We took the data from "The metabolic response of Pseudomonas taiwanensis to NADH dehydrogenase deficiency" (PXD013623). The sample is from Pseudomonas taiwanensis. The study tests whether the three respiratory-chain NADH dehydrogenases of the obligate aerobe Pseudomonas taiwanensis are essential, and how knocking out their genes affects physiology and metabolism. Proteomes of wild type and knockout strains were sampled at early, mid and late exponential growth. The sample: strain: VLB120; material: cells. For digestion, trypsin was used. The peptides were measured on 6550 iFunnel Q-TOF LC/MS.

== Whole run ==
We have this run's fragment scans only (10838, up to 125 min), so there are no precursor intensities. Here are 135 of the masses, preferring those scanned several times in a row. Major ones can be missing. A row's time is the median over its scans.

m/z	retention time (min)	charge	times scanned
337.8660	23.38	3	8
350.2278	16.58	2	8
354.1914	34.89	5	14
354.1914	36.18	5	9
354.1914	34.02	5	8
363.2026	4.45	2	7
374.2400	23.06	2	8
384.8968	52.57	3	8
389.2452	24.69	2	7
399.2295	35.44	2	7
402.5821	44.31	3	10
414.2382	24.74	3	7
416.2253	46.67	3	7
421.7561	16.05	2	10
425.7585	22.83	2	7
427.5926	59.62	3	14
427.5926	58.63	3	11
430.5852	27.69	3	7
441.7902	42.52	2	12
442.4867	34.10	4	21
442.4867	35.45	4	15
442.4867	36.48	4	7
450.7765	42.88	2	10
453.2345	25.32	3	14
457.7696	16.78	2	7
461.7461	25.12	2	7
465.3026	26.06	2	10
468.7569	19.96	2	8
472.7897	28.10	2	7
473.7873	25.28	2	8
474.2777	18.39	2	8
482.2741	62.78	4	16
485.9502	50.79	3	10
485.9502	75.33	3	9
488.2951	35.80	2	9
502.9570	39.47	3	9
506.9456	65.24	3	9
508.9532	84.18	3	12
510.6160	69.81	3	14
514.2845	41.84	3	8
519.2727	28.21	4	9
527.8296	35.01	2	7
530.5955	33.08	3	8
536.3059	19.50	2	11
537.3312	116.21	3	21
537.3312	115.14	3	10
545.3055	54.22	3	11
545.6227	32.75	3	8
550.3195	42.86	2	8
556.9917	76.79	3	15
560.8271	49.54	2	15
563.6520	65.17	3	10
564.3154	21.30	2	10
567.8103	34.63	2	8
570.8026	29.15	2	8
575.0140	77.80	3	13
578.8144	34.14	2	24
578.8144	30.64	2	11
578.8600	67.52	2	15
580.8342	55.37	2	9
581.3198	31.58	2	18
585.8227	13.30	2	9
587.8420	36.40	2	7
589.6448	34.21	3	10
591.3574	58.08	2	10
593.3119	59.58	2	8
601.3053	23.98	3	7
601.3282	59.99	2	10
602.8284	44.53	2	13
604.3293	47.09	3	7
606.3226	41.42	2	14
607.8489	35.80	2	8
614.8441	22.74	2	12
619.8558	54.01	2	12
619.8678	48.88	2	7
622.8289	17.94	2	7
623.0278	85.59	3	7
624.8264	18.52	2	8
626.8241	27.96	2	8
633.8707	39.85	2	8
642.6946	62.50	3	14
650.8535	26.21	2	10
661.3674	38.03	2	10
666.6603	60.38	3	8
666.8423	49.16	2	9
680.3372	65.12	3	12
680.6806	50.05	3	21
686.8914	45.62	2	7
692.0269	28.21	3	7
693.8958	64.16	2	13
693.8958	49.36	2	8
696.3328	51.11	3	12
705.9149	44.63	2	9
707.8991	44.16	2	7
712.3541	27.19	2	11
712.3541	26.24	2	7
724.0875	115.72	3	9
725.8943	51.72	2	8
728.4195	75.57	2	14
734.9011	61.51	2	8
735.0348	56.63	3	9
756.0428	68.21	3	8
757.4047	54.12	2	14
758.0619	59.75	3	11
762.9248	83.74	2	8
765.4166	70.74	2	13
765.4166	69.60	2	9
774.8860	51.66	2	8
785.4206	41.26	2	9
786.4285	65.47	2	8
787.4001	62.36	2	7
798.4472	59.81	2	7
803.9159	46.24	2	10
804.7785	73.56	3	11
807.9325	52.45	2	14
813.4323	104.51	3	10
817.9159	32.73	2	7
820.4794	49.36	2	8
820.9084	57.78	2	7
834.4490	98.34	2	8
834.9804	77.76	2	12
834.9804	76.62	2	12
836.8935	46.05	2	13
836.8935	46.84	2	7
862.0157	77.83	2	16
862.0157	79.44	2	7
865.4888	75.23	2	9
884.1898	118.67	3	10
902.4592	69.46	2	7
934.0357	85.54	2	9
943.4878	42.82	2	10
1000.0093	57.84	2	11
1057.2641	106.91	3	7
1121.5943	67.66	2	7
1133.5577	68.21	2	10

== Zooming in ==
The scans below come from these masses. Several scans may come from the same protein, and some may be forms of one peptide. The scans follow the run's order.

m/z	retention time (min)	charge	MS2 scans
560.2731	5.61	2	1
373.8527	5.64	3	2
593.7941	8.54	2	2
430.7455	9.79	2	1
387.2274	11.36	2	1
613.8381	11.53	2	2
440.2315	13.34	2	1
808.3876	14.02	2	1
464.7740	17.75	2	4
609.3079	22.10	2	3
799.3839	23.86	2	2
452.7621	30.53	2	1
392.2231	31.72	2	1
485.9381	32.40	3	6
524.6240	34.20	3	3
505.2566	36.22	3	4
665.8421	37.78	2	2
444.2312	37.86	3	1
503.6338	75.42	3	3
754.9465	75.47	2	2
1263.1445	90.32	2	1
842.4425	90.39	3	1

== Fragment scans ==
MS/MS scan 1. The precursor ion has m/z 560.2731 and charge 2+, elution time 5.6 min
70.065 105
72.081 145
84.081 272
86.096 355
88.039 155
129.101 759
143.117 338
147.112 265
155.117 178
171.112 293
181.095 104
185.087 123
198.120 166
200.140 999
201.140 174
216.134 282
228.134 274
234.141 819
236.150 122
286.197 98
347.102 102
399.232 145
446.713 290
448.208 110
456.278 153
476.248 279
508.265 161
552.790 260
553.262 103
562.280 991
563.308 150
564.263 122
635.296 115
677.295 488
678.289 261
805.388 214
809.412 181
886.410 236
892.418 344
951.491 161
Explained peaks: imm. P = 70.065 | imm. K-NH3 = 84.081 | imm. L/I = 86.096 | imm. D = 88.039 | y1-H2O = 129.101 | y1 = 147.112 | a2 = 200.140 | y2-H2O = 216.134 | b2 = 228.134 | y2 = 234.141 | C[Carbamidomethyl]AD internal = 347.102 | y8²⁺ = 446.713 | y6 = 677.295 | y7 = 805.388 | b8 = 886.410 | y8 = 892.418
Best candidate: NLSKPC[Carbamidomethyl]ADSK
ID confidence: confident
Source protein: Chaperonin GroEL (groL, A0ABR6V974)

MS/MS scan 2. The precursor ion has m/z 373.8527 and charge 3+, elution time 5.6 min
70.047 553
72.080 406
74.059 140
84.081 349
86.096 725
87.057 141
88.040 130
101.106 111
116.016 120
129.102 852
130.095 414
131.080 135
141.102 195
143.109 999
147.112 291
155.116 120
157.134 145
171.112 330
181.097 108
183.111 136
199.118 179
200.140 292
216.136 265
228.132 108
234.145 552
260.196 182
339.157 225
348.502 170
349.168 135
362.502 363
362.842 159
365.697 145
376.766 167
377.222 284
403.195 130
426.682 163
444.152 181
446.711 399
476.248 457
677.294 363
The same neutral mass as scan 1, at another charge and at about the same time. The peaks in common include that scan's b2, y1, y2, y6 and y8²⁺.
Explained peaks: y1²⁺ = 74.059 | imm. K-NH3 = 84.081 | imm. L/I = 86.096 | a1 = 87.057 | imm. D = 88.040 | imm. K = 101.106 | y1-H2O = 129.102 | y1 = 147.112 | a2 = 200.140 | y2-H2O = 216.136 | b2 = 228.132 | y2 = 234.145 | y3 = 349.168 | y7²⁺ = 403.195 | PC[Carbamidomethyl]AD internal = 444.152 | y8²⁺ = 446.711 | y6 = 677.294
Best candidate: NLSKPC[Carbamidomethyl]ADSK
ID confidence: confident
Source protein: Chaperonin GroEL (groL, A0ABR6V974)

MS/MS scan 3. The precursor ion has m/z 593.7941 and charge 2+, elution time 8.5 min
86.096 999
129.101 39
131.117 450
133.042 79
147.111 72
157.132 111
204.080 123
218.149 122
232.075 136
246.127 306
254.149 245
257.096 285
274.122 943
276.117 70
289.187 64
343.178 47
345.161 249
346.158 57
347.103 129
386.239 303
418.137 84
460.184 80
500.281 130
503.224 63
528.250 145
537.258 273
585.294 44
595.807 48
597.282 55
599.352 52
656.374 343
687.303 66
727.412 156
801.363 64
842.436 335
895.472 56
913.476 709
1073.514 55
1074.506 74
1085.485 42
Explained peaks: imm. L/I = 86.096 | y1-H2O = 129.101 | imm. C(cam) = 133.042 | y1 = 147.111 | C[Carbamidomethyl]A-CO internal = 204.080 | y2 = 218.149 | C[Carbamidomethyl]A internal = 232.075 | a2 = 246.127 | b2 = 274.122 | y3 = 289.187 | b3 = 345.161 | C[Carbamidomethyl]AD internal = 347.103 | y4 = 386.239 | C[Carbamidomethyl]ADA internal = 418.137 | b4 = 460.184 | y5 = 500.281 | y11-H2O²⁺ = 528.250 | y11²⁺ = 537.258 | prec-NH3²⁺ = 585.294 | y6 = 599.352 | y7 = 656.374 | b7 = 687.303 | y8 = 727.412 | b8 = 801.363 | y9 = 842.436 | y10-H2O = 895.472 | y10 = 913.476 | y11 = 1073.514
Best candidate: IC[Carbamidomethyl]ADAGVNPAAK
ID confidence: confident
Source protein: Small ribosomal subunit protein uS13 (rpsM, A0ABR6VE50)

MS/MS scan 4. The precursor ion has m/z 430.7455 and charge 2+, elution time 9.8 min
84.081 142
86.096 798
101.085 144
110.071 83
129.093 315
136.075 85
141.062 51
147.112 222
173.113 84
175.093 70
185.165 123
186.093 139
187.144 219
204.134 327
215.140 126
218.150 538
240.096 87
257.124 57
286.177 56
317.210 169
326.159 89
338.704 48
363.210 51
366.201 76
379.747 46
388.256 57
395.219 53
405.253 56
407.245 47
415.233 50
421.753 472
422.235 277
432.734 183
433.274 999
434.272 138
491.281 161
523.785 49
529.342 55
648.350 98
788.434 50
Explained peaks: imm. K-NH3 = 84.081 | imm. L/I = 86.096 | y1 = 147.112 | y2 = 204.134 | b3-NH3 = 240.096 | b3 = 257.124 | prec-NH3²⁺ = 422.235 | y5 = 491.281
Best candidate: QGALSSLGK
ID confidence: confident
Source protein: Protein translocase subunit SecY (secY, A0ABR6VD84)

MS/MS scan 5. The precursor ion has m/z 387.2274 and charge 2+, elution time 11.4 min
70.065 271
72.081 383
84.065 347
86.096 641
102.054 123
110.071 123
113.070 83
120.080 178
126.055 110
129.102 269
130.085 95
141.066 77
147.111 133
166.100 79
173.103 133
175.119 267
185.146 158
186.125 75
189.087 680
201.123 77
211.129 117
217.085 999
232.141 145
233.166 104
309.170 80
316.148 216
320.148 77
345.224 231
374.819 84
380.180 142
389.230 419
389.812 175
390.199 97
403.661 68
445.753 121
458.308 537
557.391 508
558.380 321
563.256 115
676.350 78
Explained peaks: imm. V = 72.081 | imm. L/I = 86.096 | imm. E = 102.054 | y1 = 175.119 | a2 = 189.087 | b2 = 217.085 | y2 = 232.141 | b3 = 316.148 | y3 = 345.224 | y4 = 458.308
Best candidate: SEVLIGR
ID confidence: confident
Source protein: Tol-Pal system protein TolQ (tolQ, A0ABR6VBD6)

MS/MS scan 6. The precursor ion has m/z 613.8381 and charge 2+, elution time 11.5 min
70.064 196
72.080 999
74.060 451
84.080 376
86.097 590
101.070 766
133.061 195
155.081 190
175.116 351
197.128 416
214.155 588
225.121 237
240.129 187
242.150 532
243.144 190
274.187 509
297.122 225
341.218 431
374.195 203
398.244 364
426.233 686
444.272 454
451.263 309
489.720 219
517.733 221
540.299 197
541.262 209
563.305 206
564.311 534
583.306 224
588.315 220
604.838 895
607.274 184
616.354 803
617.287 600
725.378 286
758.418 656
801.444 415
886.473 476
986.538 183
Explained peaks: imm. V = 72.080 | imm. L/I = 86.097 | a1 = 101.070 | y1 = 175.116 | a2 = 214.155 | b2-NH3 = 225.121 | b2 = 242.150 | y2 = 274.187 | b3 = 341.218 | b4-H2O = 451.263 | prec-H2O²⁺ = 604.838 | y7 = 758.418 | y8 = 886.473
Best candidate: QLVQGQEAVVR
ID confidence: tentative
Source protein: DNA starvation/stationary phase protection protein (HU747_19405, A0ABR6VC94), if the peptide is right

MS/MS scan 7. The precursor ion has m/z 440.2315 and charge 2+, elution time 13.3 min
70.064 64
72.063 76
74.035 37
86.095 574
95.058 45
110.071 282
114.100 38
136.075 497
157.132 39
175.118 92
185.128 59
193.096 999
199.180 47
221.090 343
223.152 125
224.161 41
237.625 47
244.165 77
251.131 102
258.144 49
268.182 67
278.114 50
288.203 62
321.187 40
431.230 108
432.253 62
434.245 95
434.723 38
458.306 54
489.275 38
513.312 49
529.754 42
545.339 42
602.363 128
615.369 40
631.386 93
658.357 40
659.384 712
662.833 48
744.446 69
Explained peaks: imm. L/I = 86.095 | imm. Y = 136.075 | y1 = 175.118 | a2 = 193.096 | b2 = 221.090 | SGL internal = 258.144 | b3 = 278.114 | y2 = 288.203 | y7-H2O²⁺ = 321.187 | prec-H2O²⁺ = 431.230 | y4 = 458.306 | y5 = 545.339 | y6 = 602.363 | y7 = 659.384
Best candidate: GYGGSGLLR
ID confidence: fairly confident
Source protein: Protein translocase subunit SecY (secY, A0ABR6VD84)

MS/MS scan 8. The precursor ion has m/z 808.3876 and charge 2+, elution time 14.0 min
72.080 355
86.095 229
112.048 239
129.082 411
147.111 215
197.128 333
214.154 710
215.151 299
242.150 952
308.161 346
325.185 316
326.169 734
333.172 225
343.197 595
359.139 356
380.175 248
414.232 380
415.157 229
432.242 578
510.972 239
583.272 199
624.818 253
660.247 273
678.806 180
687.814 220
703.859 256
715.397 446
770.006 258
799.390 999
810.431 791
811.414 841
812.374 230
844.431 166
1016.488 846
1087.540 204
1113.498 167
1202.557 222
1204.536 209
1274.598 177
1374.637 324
Explained peaks: imm. V = 72.080 | imm. L/I = 86.095 | y1 = 147.111 | a2 = 214.154 | b2 = 242.150 | b3-H2O = 325.185 | b3-NH3 = 326.169 | y3 = 333.172 | b3 = 343.197 | b4 = 414.232 | y4 = 432.242 | b6-NH3 = 583.272 | y14-H2O²⁺ = 678.806 | y14²⁺ = 687.814 | y7 = 715.397 | prec-H2O²⁺ = 799.390 | y8 = 844.431 | y10 = 1016.488 | y11 = 1087.540 | y12 = 1202.557 | y14 = 1374.637
Best candidate: QITAN[Deamidated]AGDEPSVVADK
ID confidence: confident
Source protein: Chaperonin GroEL (groL, A0ABR6V974)

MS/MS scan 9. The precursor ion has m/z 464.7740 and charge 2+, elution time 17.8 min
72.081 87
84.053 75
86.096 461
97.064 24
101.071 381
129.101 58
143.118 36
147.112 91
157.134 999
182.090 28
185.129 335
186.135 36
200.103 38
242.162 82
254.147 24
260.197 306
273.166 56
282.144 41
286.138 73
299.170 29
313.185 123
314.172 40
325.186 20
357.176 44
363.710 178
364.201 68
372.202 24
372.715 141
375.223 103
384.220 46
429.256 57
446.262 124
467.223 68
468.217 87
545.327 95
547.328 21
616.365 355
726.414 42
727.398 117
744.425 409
Explained peaks: imm. V = 72.081 | imm. L/I = 86.096 | imm. Q = 101.071 | y1-H2O = 129.101 | y1 = 147.112 | a2 = 157.134 | b2 = 185.129 | QA internal = 200.103 | y2 = 260.197 | y5²⁺ = 273.166 | VAD internal = 286.138 | QAV internal = 299.170 | b3 = 313.185 | AVAD internal = 357.176 | y7-H2O²⁺ = 363.710 | y7-NH3²⁺ = 364.201 | y7²⁺ = 372.715 | y3 = 375.223 | b4 = 384.220 | y8²⁺ = 429.256 | y4 = 446.262 | y5 = 545.327 | y6 = 616.365 | y7-H2O = 726.414 | y7-NH3 = 727.398 | y7 = 744.425
Best candidate: ALQAVADLK
ID confidence: confident
Source protein: Chaperonin GroEL (groL, A0ABR6V974)

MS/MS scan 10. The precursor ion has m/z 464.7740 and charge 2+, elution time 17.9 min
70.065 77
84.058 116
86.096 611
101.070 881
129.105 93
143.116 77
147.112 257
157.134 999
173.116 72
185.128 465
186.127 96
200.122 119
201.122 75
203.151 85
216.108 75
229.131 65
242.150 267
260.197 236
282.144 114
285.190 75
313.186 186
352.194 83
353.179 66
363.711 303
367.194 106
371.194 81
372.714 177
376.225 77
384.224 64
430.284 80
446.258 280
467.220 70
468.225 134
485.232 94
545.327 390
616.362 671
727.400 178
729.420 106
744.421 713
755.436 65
Same precursor as scan 9 and at about the same time. Shared peaks include that scan's b4, y1, y2, y4, y5, y6, y7 and y7²⁺.
Explained peaks: imm. L/I = 86.096 | imm. Q = 101.070 | y1 = 147.112 | a2 = 157.134 | b2 = 185.128 | LQ internal = 242.150 | y2 = 260.197 | a3 = 285.190 | b3 = 313.186 | y7-H2O²⁺ = 363.711 | b4-NH3 = 367.194 | y7²⁺ = 372.714 | b4 = 384.224 | y4 = 446.258 | y5 = 545.327 | y6 = 616.362 | y7-NH3 = 727.400 | y7 = 744.421
Best candidate: ALQAVADLK
ID confidence: confident
Source protein: Chaperonin GroEL (groL, A0ABR6V974)

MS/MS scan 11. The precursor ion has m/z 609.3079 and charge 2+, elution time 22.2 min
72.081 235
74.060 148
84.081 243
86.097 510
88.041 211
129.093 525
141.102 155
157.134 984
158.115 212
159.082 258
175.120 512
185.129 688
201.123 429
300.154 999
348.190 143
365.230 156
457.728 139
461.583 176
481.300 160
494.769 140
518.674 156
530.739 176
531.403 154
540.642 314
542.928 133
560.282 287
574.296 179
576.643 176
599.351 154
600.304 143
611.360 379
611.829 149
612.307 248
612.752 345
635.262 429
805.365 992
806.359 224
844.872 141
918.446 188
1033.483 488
Explained peaks: imm. L/I = 86.097 | imm. D = 88.041 | a2 = 157.134 | y1 = 175.120 | b2 = 185.129 | IS internal = 201.123 | b3 = 300.154 | prec-H2O²⁺ = 600.304 | y5 = 635.262 | y7 = 805.365 | y8 = 918.446 | y9 = 1033.483
Best candidate: AIDIGISEEDR
ID confidence: fairly confident
Source protein: DNA starvation/stationary phase protection protein (HU747_19405, A0ABR6VC94)

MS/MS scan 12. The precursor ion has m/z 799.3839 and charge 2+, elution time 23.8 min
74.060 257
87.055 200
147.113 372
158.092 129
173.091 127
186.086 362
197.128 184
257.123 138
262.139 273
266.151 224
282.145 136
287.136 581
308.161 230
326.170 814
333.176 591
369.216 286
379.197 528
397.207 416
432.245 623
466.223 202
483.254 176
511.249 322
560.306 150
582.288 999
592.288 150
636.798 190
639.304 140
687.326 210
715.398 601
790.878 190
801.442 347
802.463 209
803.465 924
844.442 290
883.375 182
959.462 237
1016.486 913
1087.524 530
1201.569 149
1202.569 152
Relative to scan 8, this peptide measures about 18.01 Da lighter. Recurring here: that scan's y1, y3, y4, y7, y8, y10 and y11.
Explained peaks: imm. T = 74.060 | imm. N = 87.055 | y1 = 147.113 | AN-CO internal = 158.092 | TA internal = 173.091 | AN internal = 186.086 | a2 = 197.128 | ANA internal = 257.123 | y2 = 262.139 | TAN internal = 287.136 | b3-H2O = 308.161 | b3 = 326.170 | y3 = 333.176 | b4-H2O = 379.197 | b4 = 397.207 | y4 = 432.245 | a5 = 483.254 | b5 = 511.249 | b6 = 582.288 | y12-H2O²⁺ = 592.288 | y13²⁺ = 636.798 | b7 = 639.304 | y14²⁺ = 687.326 | y7 = 715.398 | prec-NH3²⁺ = 790.878 | y8 = 844.442 | b9 = 883.375 | y9 = 959.462 | y10 = 1016.486 | y11 = 1087.524 | y12 = 1201.569 | y12+i = 1202.569
Best candidate: [Gln->pyro-Glu]-QITANAGDEPSVVADK
ID confidence: confident
Source protein: Chaperonin GroEL (groL, A0ABR6V974)

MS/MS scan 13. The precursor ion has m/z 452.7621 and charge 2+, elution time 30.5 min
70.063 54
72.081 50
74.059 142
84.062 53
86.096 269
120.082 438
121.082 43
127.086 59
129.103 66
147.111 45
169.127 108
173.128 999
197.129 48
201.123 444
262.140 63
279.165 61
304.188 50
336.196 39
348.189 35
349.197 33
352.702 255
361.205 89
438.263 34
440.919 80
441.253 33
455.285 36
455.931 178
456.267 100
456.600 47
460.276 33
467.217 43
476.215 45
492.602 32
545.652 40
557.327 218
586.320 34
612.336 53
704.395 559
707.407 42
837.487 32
Explained peaks: imm. P = 70.063 | imm. V = 72.081 | imm. L/I = 86.096 | imm. F = 120.082 | y1-H2O = 129.103 | y1 = 147.111 | a2 = 173.128 | PV internal = 197.129 | b2 = 201.123 | y2 = 262.140 | y5²⁺ = 279.165 | b3 = 348.189 | y6²⁺ = 352.702 | y3 = 361.205 | y4 = 460.276 | y5 = 557.327 | y6 = 704.395
Best candidate: SIFPVVDK
ID confidence: fairly confident
Source protein: DNA starvation/stationary phase protection protein (HU747_19405, A0ABR6VC94)

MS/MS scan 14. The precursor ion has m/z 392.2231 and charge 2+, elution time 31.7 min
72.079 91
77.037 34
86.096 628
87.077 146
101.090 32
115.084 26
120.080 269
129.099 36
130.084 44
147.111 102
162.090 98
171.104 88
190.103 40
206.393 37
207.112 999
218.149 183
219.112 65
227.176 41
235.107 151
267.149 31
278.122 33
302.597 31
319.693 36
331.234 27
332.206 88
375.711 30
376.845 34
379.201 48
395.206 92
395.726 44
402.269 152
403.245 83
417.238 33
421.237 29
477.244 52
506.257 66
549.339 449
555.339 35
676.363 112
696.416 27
Explained peaks: imm. L/I = 86.096 | imm. F = 120.080 | y1-NH3 = 130.084 | y1 = 147.111 | a2 = 207.112 | y2 = 218.149 | FA internal = 219.112 | b2 = 235.107 | y3 = 331.234 | y4 = 402.269 | y5 = 549.339 | y6 = 696.416
Best candidate: SFFALAK
ID confidence: confident
Source protein: Protein translocase subunit SecE (secE, A0ABR6VFP3)

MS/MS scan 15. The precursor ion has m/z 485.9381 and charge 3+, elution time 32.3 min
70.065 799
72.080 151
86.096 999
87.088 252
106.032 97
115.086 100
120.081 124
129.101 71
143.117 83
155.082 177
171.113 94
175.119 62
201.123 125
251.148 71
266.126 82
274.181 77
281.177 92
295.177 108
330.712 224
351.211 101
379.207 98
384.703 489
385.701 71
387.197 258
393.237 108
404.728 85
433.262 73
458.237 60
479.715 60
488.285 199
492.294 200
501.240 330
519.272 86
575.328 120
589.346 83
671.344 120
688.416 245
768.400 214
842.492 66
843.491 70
Explained peaks: imm. P = 70.065 | imm. V = 72.080 | imm. L/I = 86.096 | a2 = 143.117 | PG internal = 155.082 | b2 = 171.113 | y1 = 175.119 | HI internal = 251.148 | GAH internal = 266.126 | b6²⁺ = 295.177 | b4 = 379.207 | y7²⁺ = 384.703 | y3 = 387.197 | b8²⁺ = 393.237 | b5 = 492.294 | y4 = 501.240 | b12-NH3²⁺ = 575.328 | b6 = 589.346 | y6 = 671.344 | b7 = 688.416 | y7 = 768.400 | b9 = 842.492 | b9+i = 843.491
Best candidate: IGAHIPVPGINPDR
ID confidence: confident
Source protein: Protein translocase subunit SecY (secY, A0ABR6VD84)

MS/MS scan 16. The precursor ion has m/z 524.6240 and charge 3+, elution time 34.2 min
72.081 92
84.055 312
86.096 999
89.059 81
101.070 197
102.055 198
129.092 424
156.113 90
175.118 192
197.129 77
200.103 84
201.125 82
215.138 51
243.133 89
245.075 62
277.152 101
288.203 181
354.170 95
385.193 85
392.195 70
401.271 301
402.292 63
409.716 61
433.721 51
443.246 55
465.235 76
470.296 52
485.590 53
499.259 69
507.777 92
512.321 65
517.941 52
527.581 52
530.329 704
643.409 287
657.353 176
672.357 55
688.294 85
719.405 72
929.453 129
Explained peaks: imm. L/I = 86.096 | imm. Q = 101.070 | imm. E = 102.055 | y1 = 175.118 | LS internal = 201.125 | IE-CO internal = 215.138 | IE internal = 243.133 | DE internal = 245.075 | y2 = 288.203 | b7-H2O²⁺ = 392.195 | b8²⁺ = 465.235 | b4 = 470.296 | y8-H2O²⁺ = 499.259 | y4-H2O = 512.321 | y4 = 530.329 | y5 = 643.409 | b6 = 672.357 | b8 = 929.453
Best candidate: IKDLSDEQIEILR
ID confidence: confident
Source protein: Small ribosomal subunit protein uS13 (rpsM, A0ABR6VE50)

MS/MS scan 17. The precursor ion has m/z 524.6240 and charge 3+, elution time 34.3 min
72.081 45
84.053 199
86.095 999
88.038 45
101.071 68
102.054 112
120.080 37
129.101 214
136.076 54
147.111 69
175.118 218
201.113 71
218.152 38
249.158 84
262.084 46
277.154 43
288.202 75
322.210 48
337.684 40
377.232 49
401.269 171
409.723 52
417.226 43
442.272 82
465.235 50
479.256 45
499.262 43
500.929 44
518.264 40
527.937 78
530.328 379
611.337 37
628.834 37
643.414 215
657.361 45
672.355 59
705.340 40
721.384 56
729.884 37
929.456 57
The same precursor as scan 16 and at about the same time. Shared peaks include that scan's b6, b8, b8²⁺, y1, y2, y4 and y5.
Explained peaks: imm. L/I = 86.095 | imm. D = 88.038 | imm. Q = 101.071 | imm. E = 102.054 | y1 = 175.118 | y2 = 288.202 | y5²⁺ = 322.210 | y6-H2O²⁺ = 377.232 | b8²⁺ = 465.235 | y4 = 530.328 | y5 = 643.414 | b6 = 672.355 | y12-NH3²⁺ = 721.384 | b8 = 929.456
Best candidate: IKDLSDEQIEILR
ID confidence: confident
Source protein: Small ribosomal subunit protein uS13 (rpsM, A0ABR6VE50)

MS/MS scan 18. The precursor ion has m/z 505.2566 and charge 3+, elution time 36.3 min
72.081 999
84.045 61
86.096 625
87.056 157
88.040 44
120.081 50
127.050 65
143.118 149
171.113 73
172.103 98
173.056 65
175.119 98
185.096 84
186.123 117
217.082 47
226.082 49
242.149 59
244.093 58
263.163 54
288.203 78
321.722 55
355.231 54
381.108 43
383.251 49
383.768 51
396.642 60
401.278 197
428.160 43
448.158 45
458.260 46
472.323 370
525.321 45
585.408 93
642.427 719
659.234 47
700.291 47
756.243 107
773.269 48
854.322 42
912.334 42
Explained peaks: imm. V = 72.081 | imm. E-H2O = 84.045 | imm. L/I = 86.096 | imm. N = 87.056 | imm. D = 88.040 | GI-CO internal = 143.118 | GI internal = 171.113 | b2 = 173.056 | y1 = 175.119 | NE-H2O internal = 226.082 | GIA internal = 242.149 | NE internal = 244.093 | y2 = 288.203 | y6²⁺ = 321.722 | GIAL internal = 355.231 | y4 = 472.323 | y5 = 585.408 | y6 = 642.427 | b6 = 659.234 | b7-NH3 = 756.243 | b7 = 773.269 | b8-H2O = 854.322 | b9-NH3 = 912.334
Best candidate: GDNEDQNVGIALLR
ID confidence: confident
Source protein: Chaperonin GroEL (groL, A0ABR6V974)

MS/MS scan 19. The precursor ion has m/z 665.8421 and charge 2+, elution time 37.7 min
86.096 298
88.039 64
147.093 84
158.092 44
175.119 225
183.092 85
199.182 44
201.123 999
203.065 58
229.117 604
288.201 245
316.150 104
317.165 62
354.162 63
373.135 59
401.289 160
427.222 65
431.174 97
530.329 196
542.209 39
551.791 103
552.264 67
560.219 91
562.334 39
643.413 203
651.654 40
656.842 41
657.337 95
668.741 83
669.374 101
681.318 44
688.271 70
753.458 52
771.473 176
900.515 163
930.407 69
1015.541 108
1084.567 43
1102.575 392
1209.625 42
Compared with scan 16, this peptide measures about 241.18 Da lighter. Recurring here: scan 16's y1, y2, y4 and y5. Moved by the same mass: scan 16's b4 to 229.117 (b2 here), b6 to 431.174 (b4 here), b8 to 688.271 (b6 here).
Explained peaks: imm. L/I = 86.096 | a1 = 88.039 | y1-NH3 = 158.092 | y1 = 175.119 | a2 = 201.123 | SD internal = 203.065 | b2 = 229.117 | y2 = 288.201 | b3 = 316.150 | DEQ internal = 373.135 | y3 = 401.289 | b4 = 431.174 | y4 = 530.329 | b5-H2O = 542.209 | y9²⁺ = 551.791 | b5 = 560.219 | y5 = 643.413 | prec-H2O²⁺ = 656.842 | prec-NH3²⁺ = 657.337 | b6 = 688.271 | y6-H2O = 753.458 | y6 = 771.473 | y7 = 900.515 | b8 = 930.407 | y8 = 1015.541 | y9-H2O = 1084.567 | y9 = 1102.575
Best candidate: DLSDEQIEILR
ID confidence: confident
Source protein: Small ribosomal subunit protein uS13 (rpsM, A0ABR6VE50)

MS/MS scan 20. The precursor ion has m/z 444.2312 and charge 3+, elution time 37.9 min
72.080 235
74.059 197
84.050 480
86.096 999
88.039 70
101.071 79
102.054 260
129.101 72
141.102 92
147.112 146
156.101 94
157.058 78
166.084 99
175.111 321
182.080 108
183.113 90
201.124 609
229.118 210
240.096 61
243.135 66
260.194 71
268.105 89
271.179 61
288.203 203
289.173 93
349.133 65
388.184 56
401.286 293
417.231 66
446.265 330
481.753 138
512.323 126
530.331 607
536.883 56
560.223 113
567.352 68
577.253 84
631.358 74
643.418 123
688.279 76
Same neutral mass as scan 19, in a different charge state and at about the same time. The peaks in common include scan 19's b2, b5, b6, y2, y3, y4 and y5.
Explained peaks: imm. L/I = 86.096 | a1 = 88.039 | imm. Q = 101.071 | imm. E = 102.054 | a2 = 201.124 | b2 = 229.118 | IE internal = 243.135 | y2-NH3 = 271.179 | y2 = 288.203 | y3 = 401.286 | y4-H2O = 512.323 | y4 = 530.331 | b5 = 560.223 | y5 = 643.418 | b6 = 688.279
Best candidate: DLSDEQIEILR
ID confidence: confident
Source protein: Small ribosomal subunit protein uS13 (rpsM, A0ABR6VE50)

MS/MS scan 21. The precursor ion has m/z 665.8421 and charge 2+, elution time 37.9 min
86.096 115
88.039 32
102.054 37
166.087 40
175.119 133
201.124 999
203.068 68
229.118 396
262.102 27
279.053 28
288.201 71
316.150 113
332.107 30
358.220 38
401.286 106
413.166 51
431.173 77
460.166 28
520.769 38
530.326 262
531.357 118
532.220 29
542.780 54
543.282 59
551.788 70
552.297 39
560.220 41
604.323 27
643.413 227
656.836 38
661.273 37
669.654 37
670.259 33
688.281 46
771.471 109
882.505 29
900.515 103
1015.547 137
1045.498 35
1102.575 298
The same precursor as scan 19 and at about the same time. The peaks in common include that scan's y3, y4, y5, y6, y7, y8, y9 and y9²⁺.
Explained peaks: imm. L/I = 86.096 | a1 = 88.039 | imm. E = 102.054 | y1 = 175.119 | a2 = 201.124 | SD internal = 203.068 | b2 = 229.118 | y2 = 288.201 | b3 = 316.150 | SDE internal = 332.107 | y3 = 401.286 | b4-H2O = 413.166 | b4 = 431.173 | SDEQ internal = 460.166 | y4 = 530.326 | y9-H2O²⁺ = 542.780 | y9-NH3²⁺ = 543.282 | y9²⁺ = 551.788 | b5 = 560.220 | y5 = 643.413 | prec-H2O²⁺ = 656.836 | b6-H2O = 670.259 | b6 = 688.281 | y6 = 771.471 | y7-H2O = 882.505 | y7 = 900.515 | y8 = 1015.547 | y9 = 1102.575
Best candidate: DLSDEQIEILR
ID confidence: confident
Source protein: Small ribosomal subunit protein uS13 (rpsM, A0ABR6VE50)

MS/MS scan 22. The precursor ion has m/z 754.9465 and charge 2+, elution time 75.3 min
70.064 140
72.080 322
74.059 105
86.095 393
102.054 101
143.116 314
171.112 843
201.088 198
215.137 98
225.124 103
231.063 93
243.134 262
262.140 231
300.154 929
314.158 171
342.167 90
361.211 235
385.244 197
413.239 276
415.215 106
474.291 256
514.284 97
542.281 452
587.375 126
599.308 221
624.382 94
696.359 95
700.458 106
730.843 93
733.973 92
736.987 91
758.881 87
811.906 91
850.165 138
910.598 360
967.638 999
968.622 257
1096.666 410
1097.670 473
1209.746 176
Explained peaks: imm. P = 70.064 | imm. V = 72.080 | imm. L/I = 86.095 | imm. E = 102.054 | a2 = 143.116 | b2 = 171.112 | AE internal = 201.088 | EL-CO internal = 215.137 | EL-H2O internal = 225.124 | EL internal = 243.134 | y2 = 262.140 | b3 = 300.154 | y3 = 361.211 | a4 = 385.244 | b4 = 413.239 | y4 = 474.291 | a5 = 514.284 | b5 = 542.281 | y5 = 587.375 | b6 = 599.308 | b7 = 696.359 | y6 = 700.458 | y8 = 910.598 | y10 = 1096.666 | y10+i = 1097.670 | y11 = 1209.746
Best candidate: VAELEGPLLLLVDK
ID confidence: confident
Source protein: Chaperonin GroEL (groL, A0ABR6V974)

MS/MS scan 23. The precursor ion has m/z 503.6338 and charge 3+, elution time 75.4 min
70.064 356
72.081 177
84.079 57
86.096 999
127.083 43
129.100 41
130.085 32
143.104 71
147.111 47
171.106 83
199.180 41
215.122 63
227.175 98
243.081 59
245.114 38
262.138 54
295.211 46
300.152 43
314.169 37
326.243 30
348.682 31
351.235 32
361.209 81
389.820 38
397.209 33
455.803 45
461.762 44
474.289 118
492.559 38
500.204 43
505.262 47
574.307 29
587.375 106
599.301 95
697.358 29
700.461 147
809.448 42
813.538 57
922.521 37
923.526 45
Same neutral mass as scan 22, at another charge and at about the same time. The peaks in common include that scan's b3, b6, y2, y3, y4, y5 and y6.
Explained peaks: imm. P = 70.064 | imm. V = 72.081 | imm. K-NH3 = 84.079 | imm. L/I = 86.096 | y1-NH3 = 130.085 | y1 = 147.111 | LL-CO internal = 199.180 | LL internal = 227.175 | y2-NH3 = 245.114 | y2 = 262.138 | b3 = 300.152 | AEL internal = 314.169 | LLV internal = 326.243 | y3 = 361.209 | LEGP internal = 397.209 | y8²⁺ = 455.803 | y4 = 474.289 | y5 = 587.375 | b6 = 599.301 | y6 = 700.461 | b8 = 809.448 | y7 = 813.538 | b9 = 922.521
Best candidate: VAELEGPLLLLVDK
ID confidence: confident
Source protein: Chaperonin GroEL (groL, A0ABR6V974)

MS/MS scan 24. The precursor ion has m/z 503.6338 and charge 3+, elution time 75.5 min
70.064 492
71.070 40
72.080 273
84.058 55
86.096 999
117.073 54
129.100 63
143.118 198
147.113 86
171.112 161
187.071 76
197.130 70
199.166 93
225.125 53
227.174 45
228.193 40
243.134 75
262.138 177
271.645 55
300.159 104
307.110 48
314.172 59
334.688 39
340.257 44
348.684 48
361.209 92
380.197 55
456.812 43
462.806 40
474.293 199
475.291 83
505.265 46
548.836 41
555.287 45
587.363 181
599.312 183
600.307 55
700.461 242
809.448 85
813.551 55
The same precursor as scan 23 and at about the same time. Recurring here: that scan's b6, b8, y1, y2, y3, y4, y6 and y7.
Explained peaks: imm. P = 70.064 | imm. V = 72.080 | imm. L/I = 86.096 | a2 = 143.118 | y1 = 147.113 | b2 = 171.112 | EG internal = 187.071 | EL-H2O internal = 225.125 | LL internal = 227.174 | EL internal = 243.134 | y2 = 262.138 | b3 = 300.159 | AEL internal = 314.172 | LLL internal = 340.257 | y3 = 361.209 | y4 = 474.293 | y10²⁺ = 548.836 | b6 = 599.312 | y6 = 700.461 | b8 = 809.448 | y7 = 813.551
Best candidate: VAELEGPLLLLVDK
ID confidence: confident
Source protein: Chaperonin GroEL (groL, A0ABR6V974)

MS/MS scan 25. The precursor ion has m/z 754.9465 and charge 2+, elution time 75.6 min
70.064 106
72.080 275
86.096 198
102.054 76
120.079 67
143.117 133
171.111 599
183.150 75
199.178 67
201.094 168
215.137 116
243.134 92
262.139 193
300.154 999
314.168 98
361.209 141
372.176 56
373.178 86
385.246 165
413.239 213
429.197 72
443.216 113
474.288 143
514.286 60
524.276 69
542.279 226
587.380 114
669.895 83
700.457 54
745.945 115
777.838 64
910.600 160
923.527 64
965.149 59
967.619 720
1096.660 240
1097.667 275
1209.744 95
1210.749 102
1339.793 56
The same precursor as scan 22 and at about the same time. Recurring here: that scan's y2, y3, y4, y5, y6, y8, y10 and y11.
Explained peaks: imm. P = 70.064 | imm. V = 72.080 | imm. L/I = 86.096 | imm. E = 102.054 | a2 = 143.117 | b2 = 171.111 | EL-CO internal = 215.137 | EL internal = 243.134 | y2 = 262.139 | b3 = 300.154 | AEL internal = 314.168 | y3 = 361.209 | ELE internal = 372.176 | a4 = 385.246 | b4 = 413.239 | ELEG internal = 429.197 | AELE internal = 443.216 | y4 = 474.288 | a5 = 514.286 | b5-H2O = 524.276 | b5 = 542.279 | y5 = 587.380 | y12²⁺ = 669.895 | y6 = 700.457 | prec-H2O²⁺ = 745.945 | y8 = 910.600 | y9 = 967.619 | y10 = 1096.660 | y10+i = 1097.667 | y11 = 1209.744 | y11+i = 1210.749
Best candidate: VAELEGPLLLLVDK
ID confidence: confident
Source protein: Chaperonin GroEL (groL, A0ABR6V974)

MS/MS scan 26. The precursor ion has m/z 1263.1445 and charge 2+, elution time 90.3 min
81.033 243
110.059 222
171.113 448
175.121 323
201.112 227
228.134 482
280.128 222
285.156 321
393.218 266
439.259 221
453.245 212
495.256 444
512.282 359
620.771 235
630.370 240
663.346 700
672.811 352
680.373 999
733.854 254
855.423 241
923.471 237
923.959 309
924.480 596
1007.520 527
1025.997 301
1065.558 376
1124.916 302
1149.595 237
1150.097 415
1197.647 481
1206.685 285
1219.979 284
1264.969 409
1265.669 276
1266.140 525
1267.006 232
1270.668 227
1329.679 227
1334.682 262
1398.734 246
Explained peaks: y1 = 175.121 | b2 = 228.134 | NIG internal = 285.156 | b5-NH3 = 495.256 | b5 = 512.282 | b7-NH3 = 663.346 | b7 = 680.373 | y16²⁺ = 923.471 | y18²⁺ = 1007.520 | y21²⁺ = 1149.595 | y21²⁺+i = 1150.097 | y10 = 1197.647
Best candidate: LNIGNPAPFGFEAPDEILQDVIR
ID confidence: fairly confident
Source protein: Glutamate-pyruvate aminotransferase AlaA (ICN73_13605, A0A7L9G981)

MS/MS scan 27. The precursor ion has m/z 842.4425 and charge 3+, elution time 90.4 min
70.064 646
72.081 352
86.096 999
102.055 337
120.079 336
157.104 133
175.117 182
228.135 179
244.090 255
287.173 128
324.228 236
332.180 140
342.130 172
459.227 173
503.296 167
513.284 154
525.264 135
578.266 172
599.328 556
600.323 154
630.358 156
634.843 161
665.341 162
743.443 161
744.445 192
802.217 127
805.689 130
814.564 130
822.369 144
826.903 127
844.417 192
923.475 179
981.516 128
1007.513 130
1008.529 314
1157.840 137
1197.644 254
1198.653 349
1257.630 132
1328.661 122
Same neutral mass as scan 26, at another charge and at about the same time. Recurring here: scan 26's b2, y1, y10, y16²⁺ and y18²⁺.
Explained peaks: imm. P = 70.064 | imm. V = 72.081 | imm. L/I = 86.096 | imm. E = 102.055 | imm. F = 120.079 | y1 = 175.117 | b2 = 228.135 | QD internal = 244.090 | PDE internal = 342.130 | PFGFE internal = 578.266 | y10²⁺ = 599.328 | y5 = 630.358 | y11²⁺ = 634.843 | y6 = 743.443 | y16²⁺ = 923.475 | b10 = 981.516 | y18²⁺ = 1007.513 | y10 = 1197.644 | y10+i = 1198.653 | b12 = 1257.630 | b13 = 1328.661
Best candidate: LNIGNPAPFGFEAPDEILQDVIR
ID confidence: fairly confident
Source protein: Glutamate-pyruvate aminotransferase AlaA (ICN73_13605, A0A7L9G981)

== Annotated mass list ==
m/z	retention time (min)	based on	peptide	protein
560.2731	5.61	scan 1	NLSKPC[Carbamidomethyl]ADSK	groL
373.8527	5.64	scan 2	NLSKPC[Carbamidomethyl]ADSK	groL
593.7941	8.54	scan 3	IC[Carbamidomethyl]ADAGVNPAAK	rpsM
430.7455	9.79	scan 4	QGALSSLGK	secY
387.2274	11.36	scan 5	SEVLIGR	tolQ
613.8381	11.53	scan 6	QLVQGQEAVVR (uncertain)	DNA starvation/stationary phase protection protein (A0ABR6VC94), if the peptide is right
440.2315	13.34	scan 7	GYGGSGLLR	secY
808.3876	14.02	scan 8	QITAN[Deamidated]AGDEPSVVADK	groL
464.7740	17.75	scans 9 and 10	ALQAVADLK	groL
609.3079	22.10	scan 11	AIDIGISEEDR	DNA starvation/stationary phase protection protein (A0ABR6VC94)
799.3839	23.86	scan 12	[Gln->pyro-Glu]-QITANAGDEPSVVADK	groL
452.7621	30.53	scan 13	SIFPVVDK	DNA starvation/stationary phase protection protein (A0ABR6VC94)
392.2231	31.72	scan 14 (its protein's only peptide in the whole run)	SFFALAK	secE (rests on one peptide)
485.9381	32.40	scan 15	IGAHIPVPGINPDR	secY
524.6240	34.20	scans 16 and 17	IKDLSDEQIEILR	rpsM
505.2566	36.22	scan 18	GDNEDQNVGIALLR	groL
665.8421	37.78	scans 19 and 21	DLSDEQIEILR	rpsM
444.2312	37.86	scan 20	DLSDEQIEILR	rpsM
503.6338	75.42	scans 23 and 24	VAELEGPLLLLVDK	groL
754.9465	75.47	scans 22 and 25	VAELEGPLLLLVDK	groL
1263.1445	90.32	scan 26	LNIGNPAPFGFEAPDEILQDVIR	Glutamate-pyruvate aminotransferase AlaA (A0A7L9G981)
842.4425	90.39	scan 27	LNIGNPAPFGFEAPDEILQDVIR	Glutamate-pyruvate aminotransferase AlaA (A0A7L9G981)

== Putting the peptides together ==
- Scans 1, 2, 8, 9, 10, 12, 18, 22, 23, 24 and 25: 5 peptides of Chaperonin GroEL (groL, A0ABR6V974). These scans cover residues 133-142, 212-225, 422-444 and 453-468 of its 546 residues.
- Scans 3, 16, 17, 19, 20 and 21: 3 peptides of Small ribosomal subunit protein uS13 (rpsM, A0ABR6VE50). These scans cover residues 33-57 of its 118 residues.
- Scans 4, 7 and 15: 3 peptides of Protein translocase subunit SecY (secY, A0ABR6VD84). These scans cover residues 4-12, 34-47 and 435-443 of its 443 residues.
- Scans 11 and 13: 2 peptides of DNA starvation/stationary phase protection protein (HU747_19405, A0ABR6VC94). These scans cover residues 2-12 and 119-126 of its 157 residues. Scan 6 may belong here too.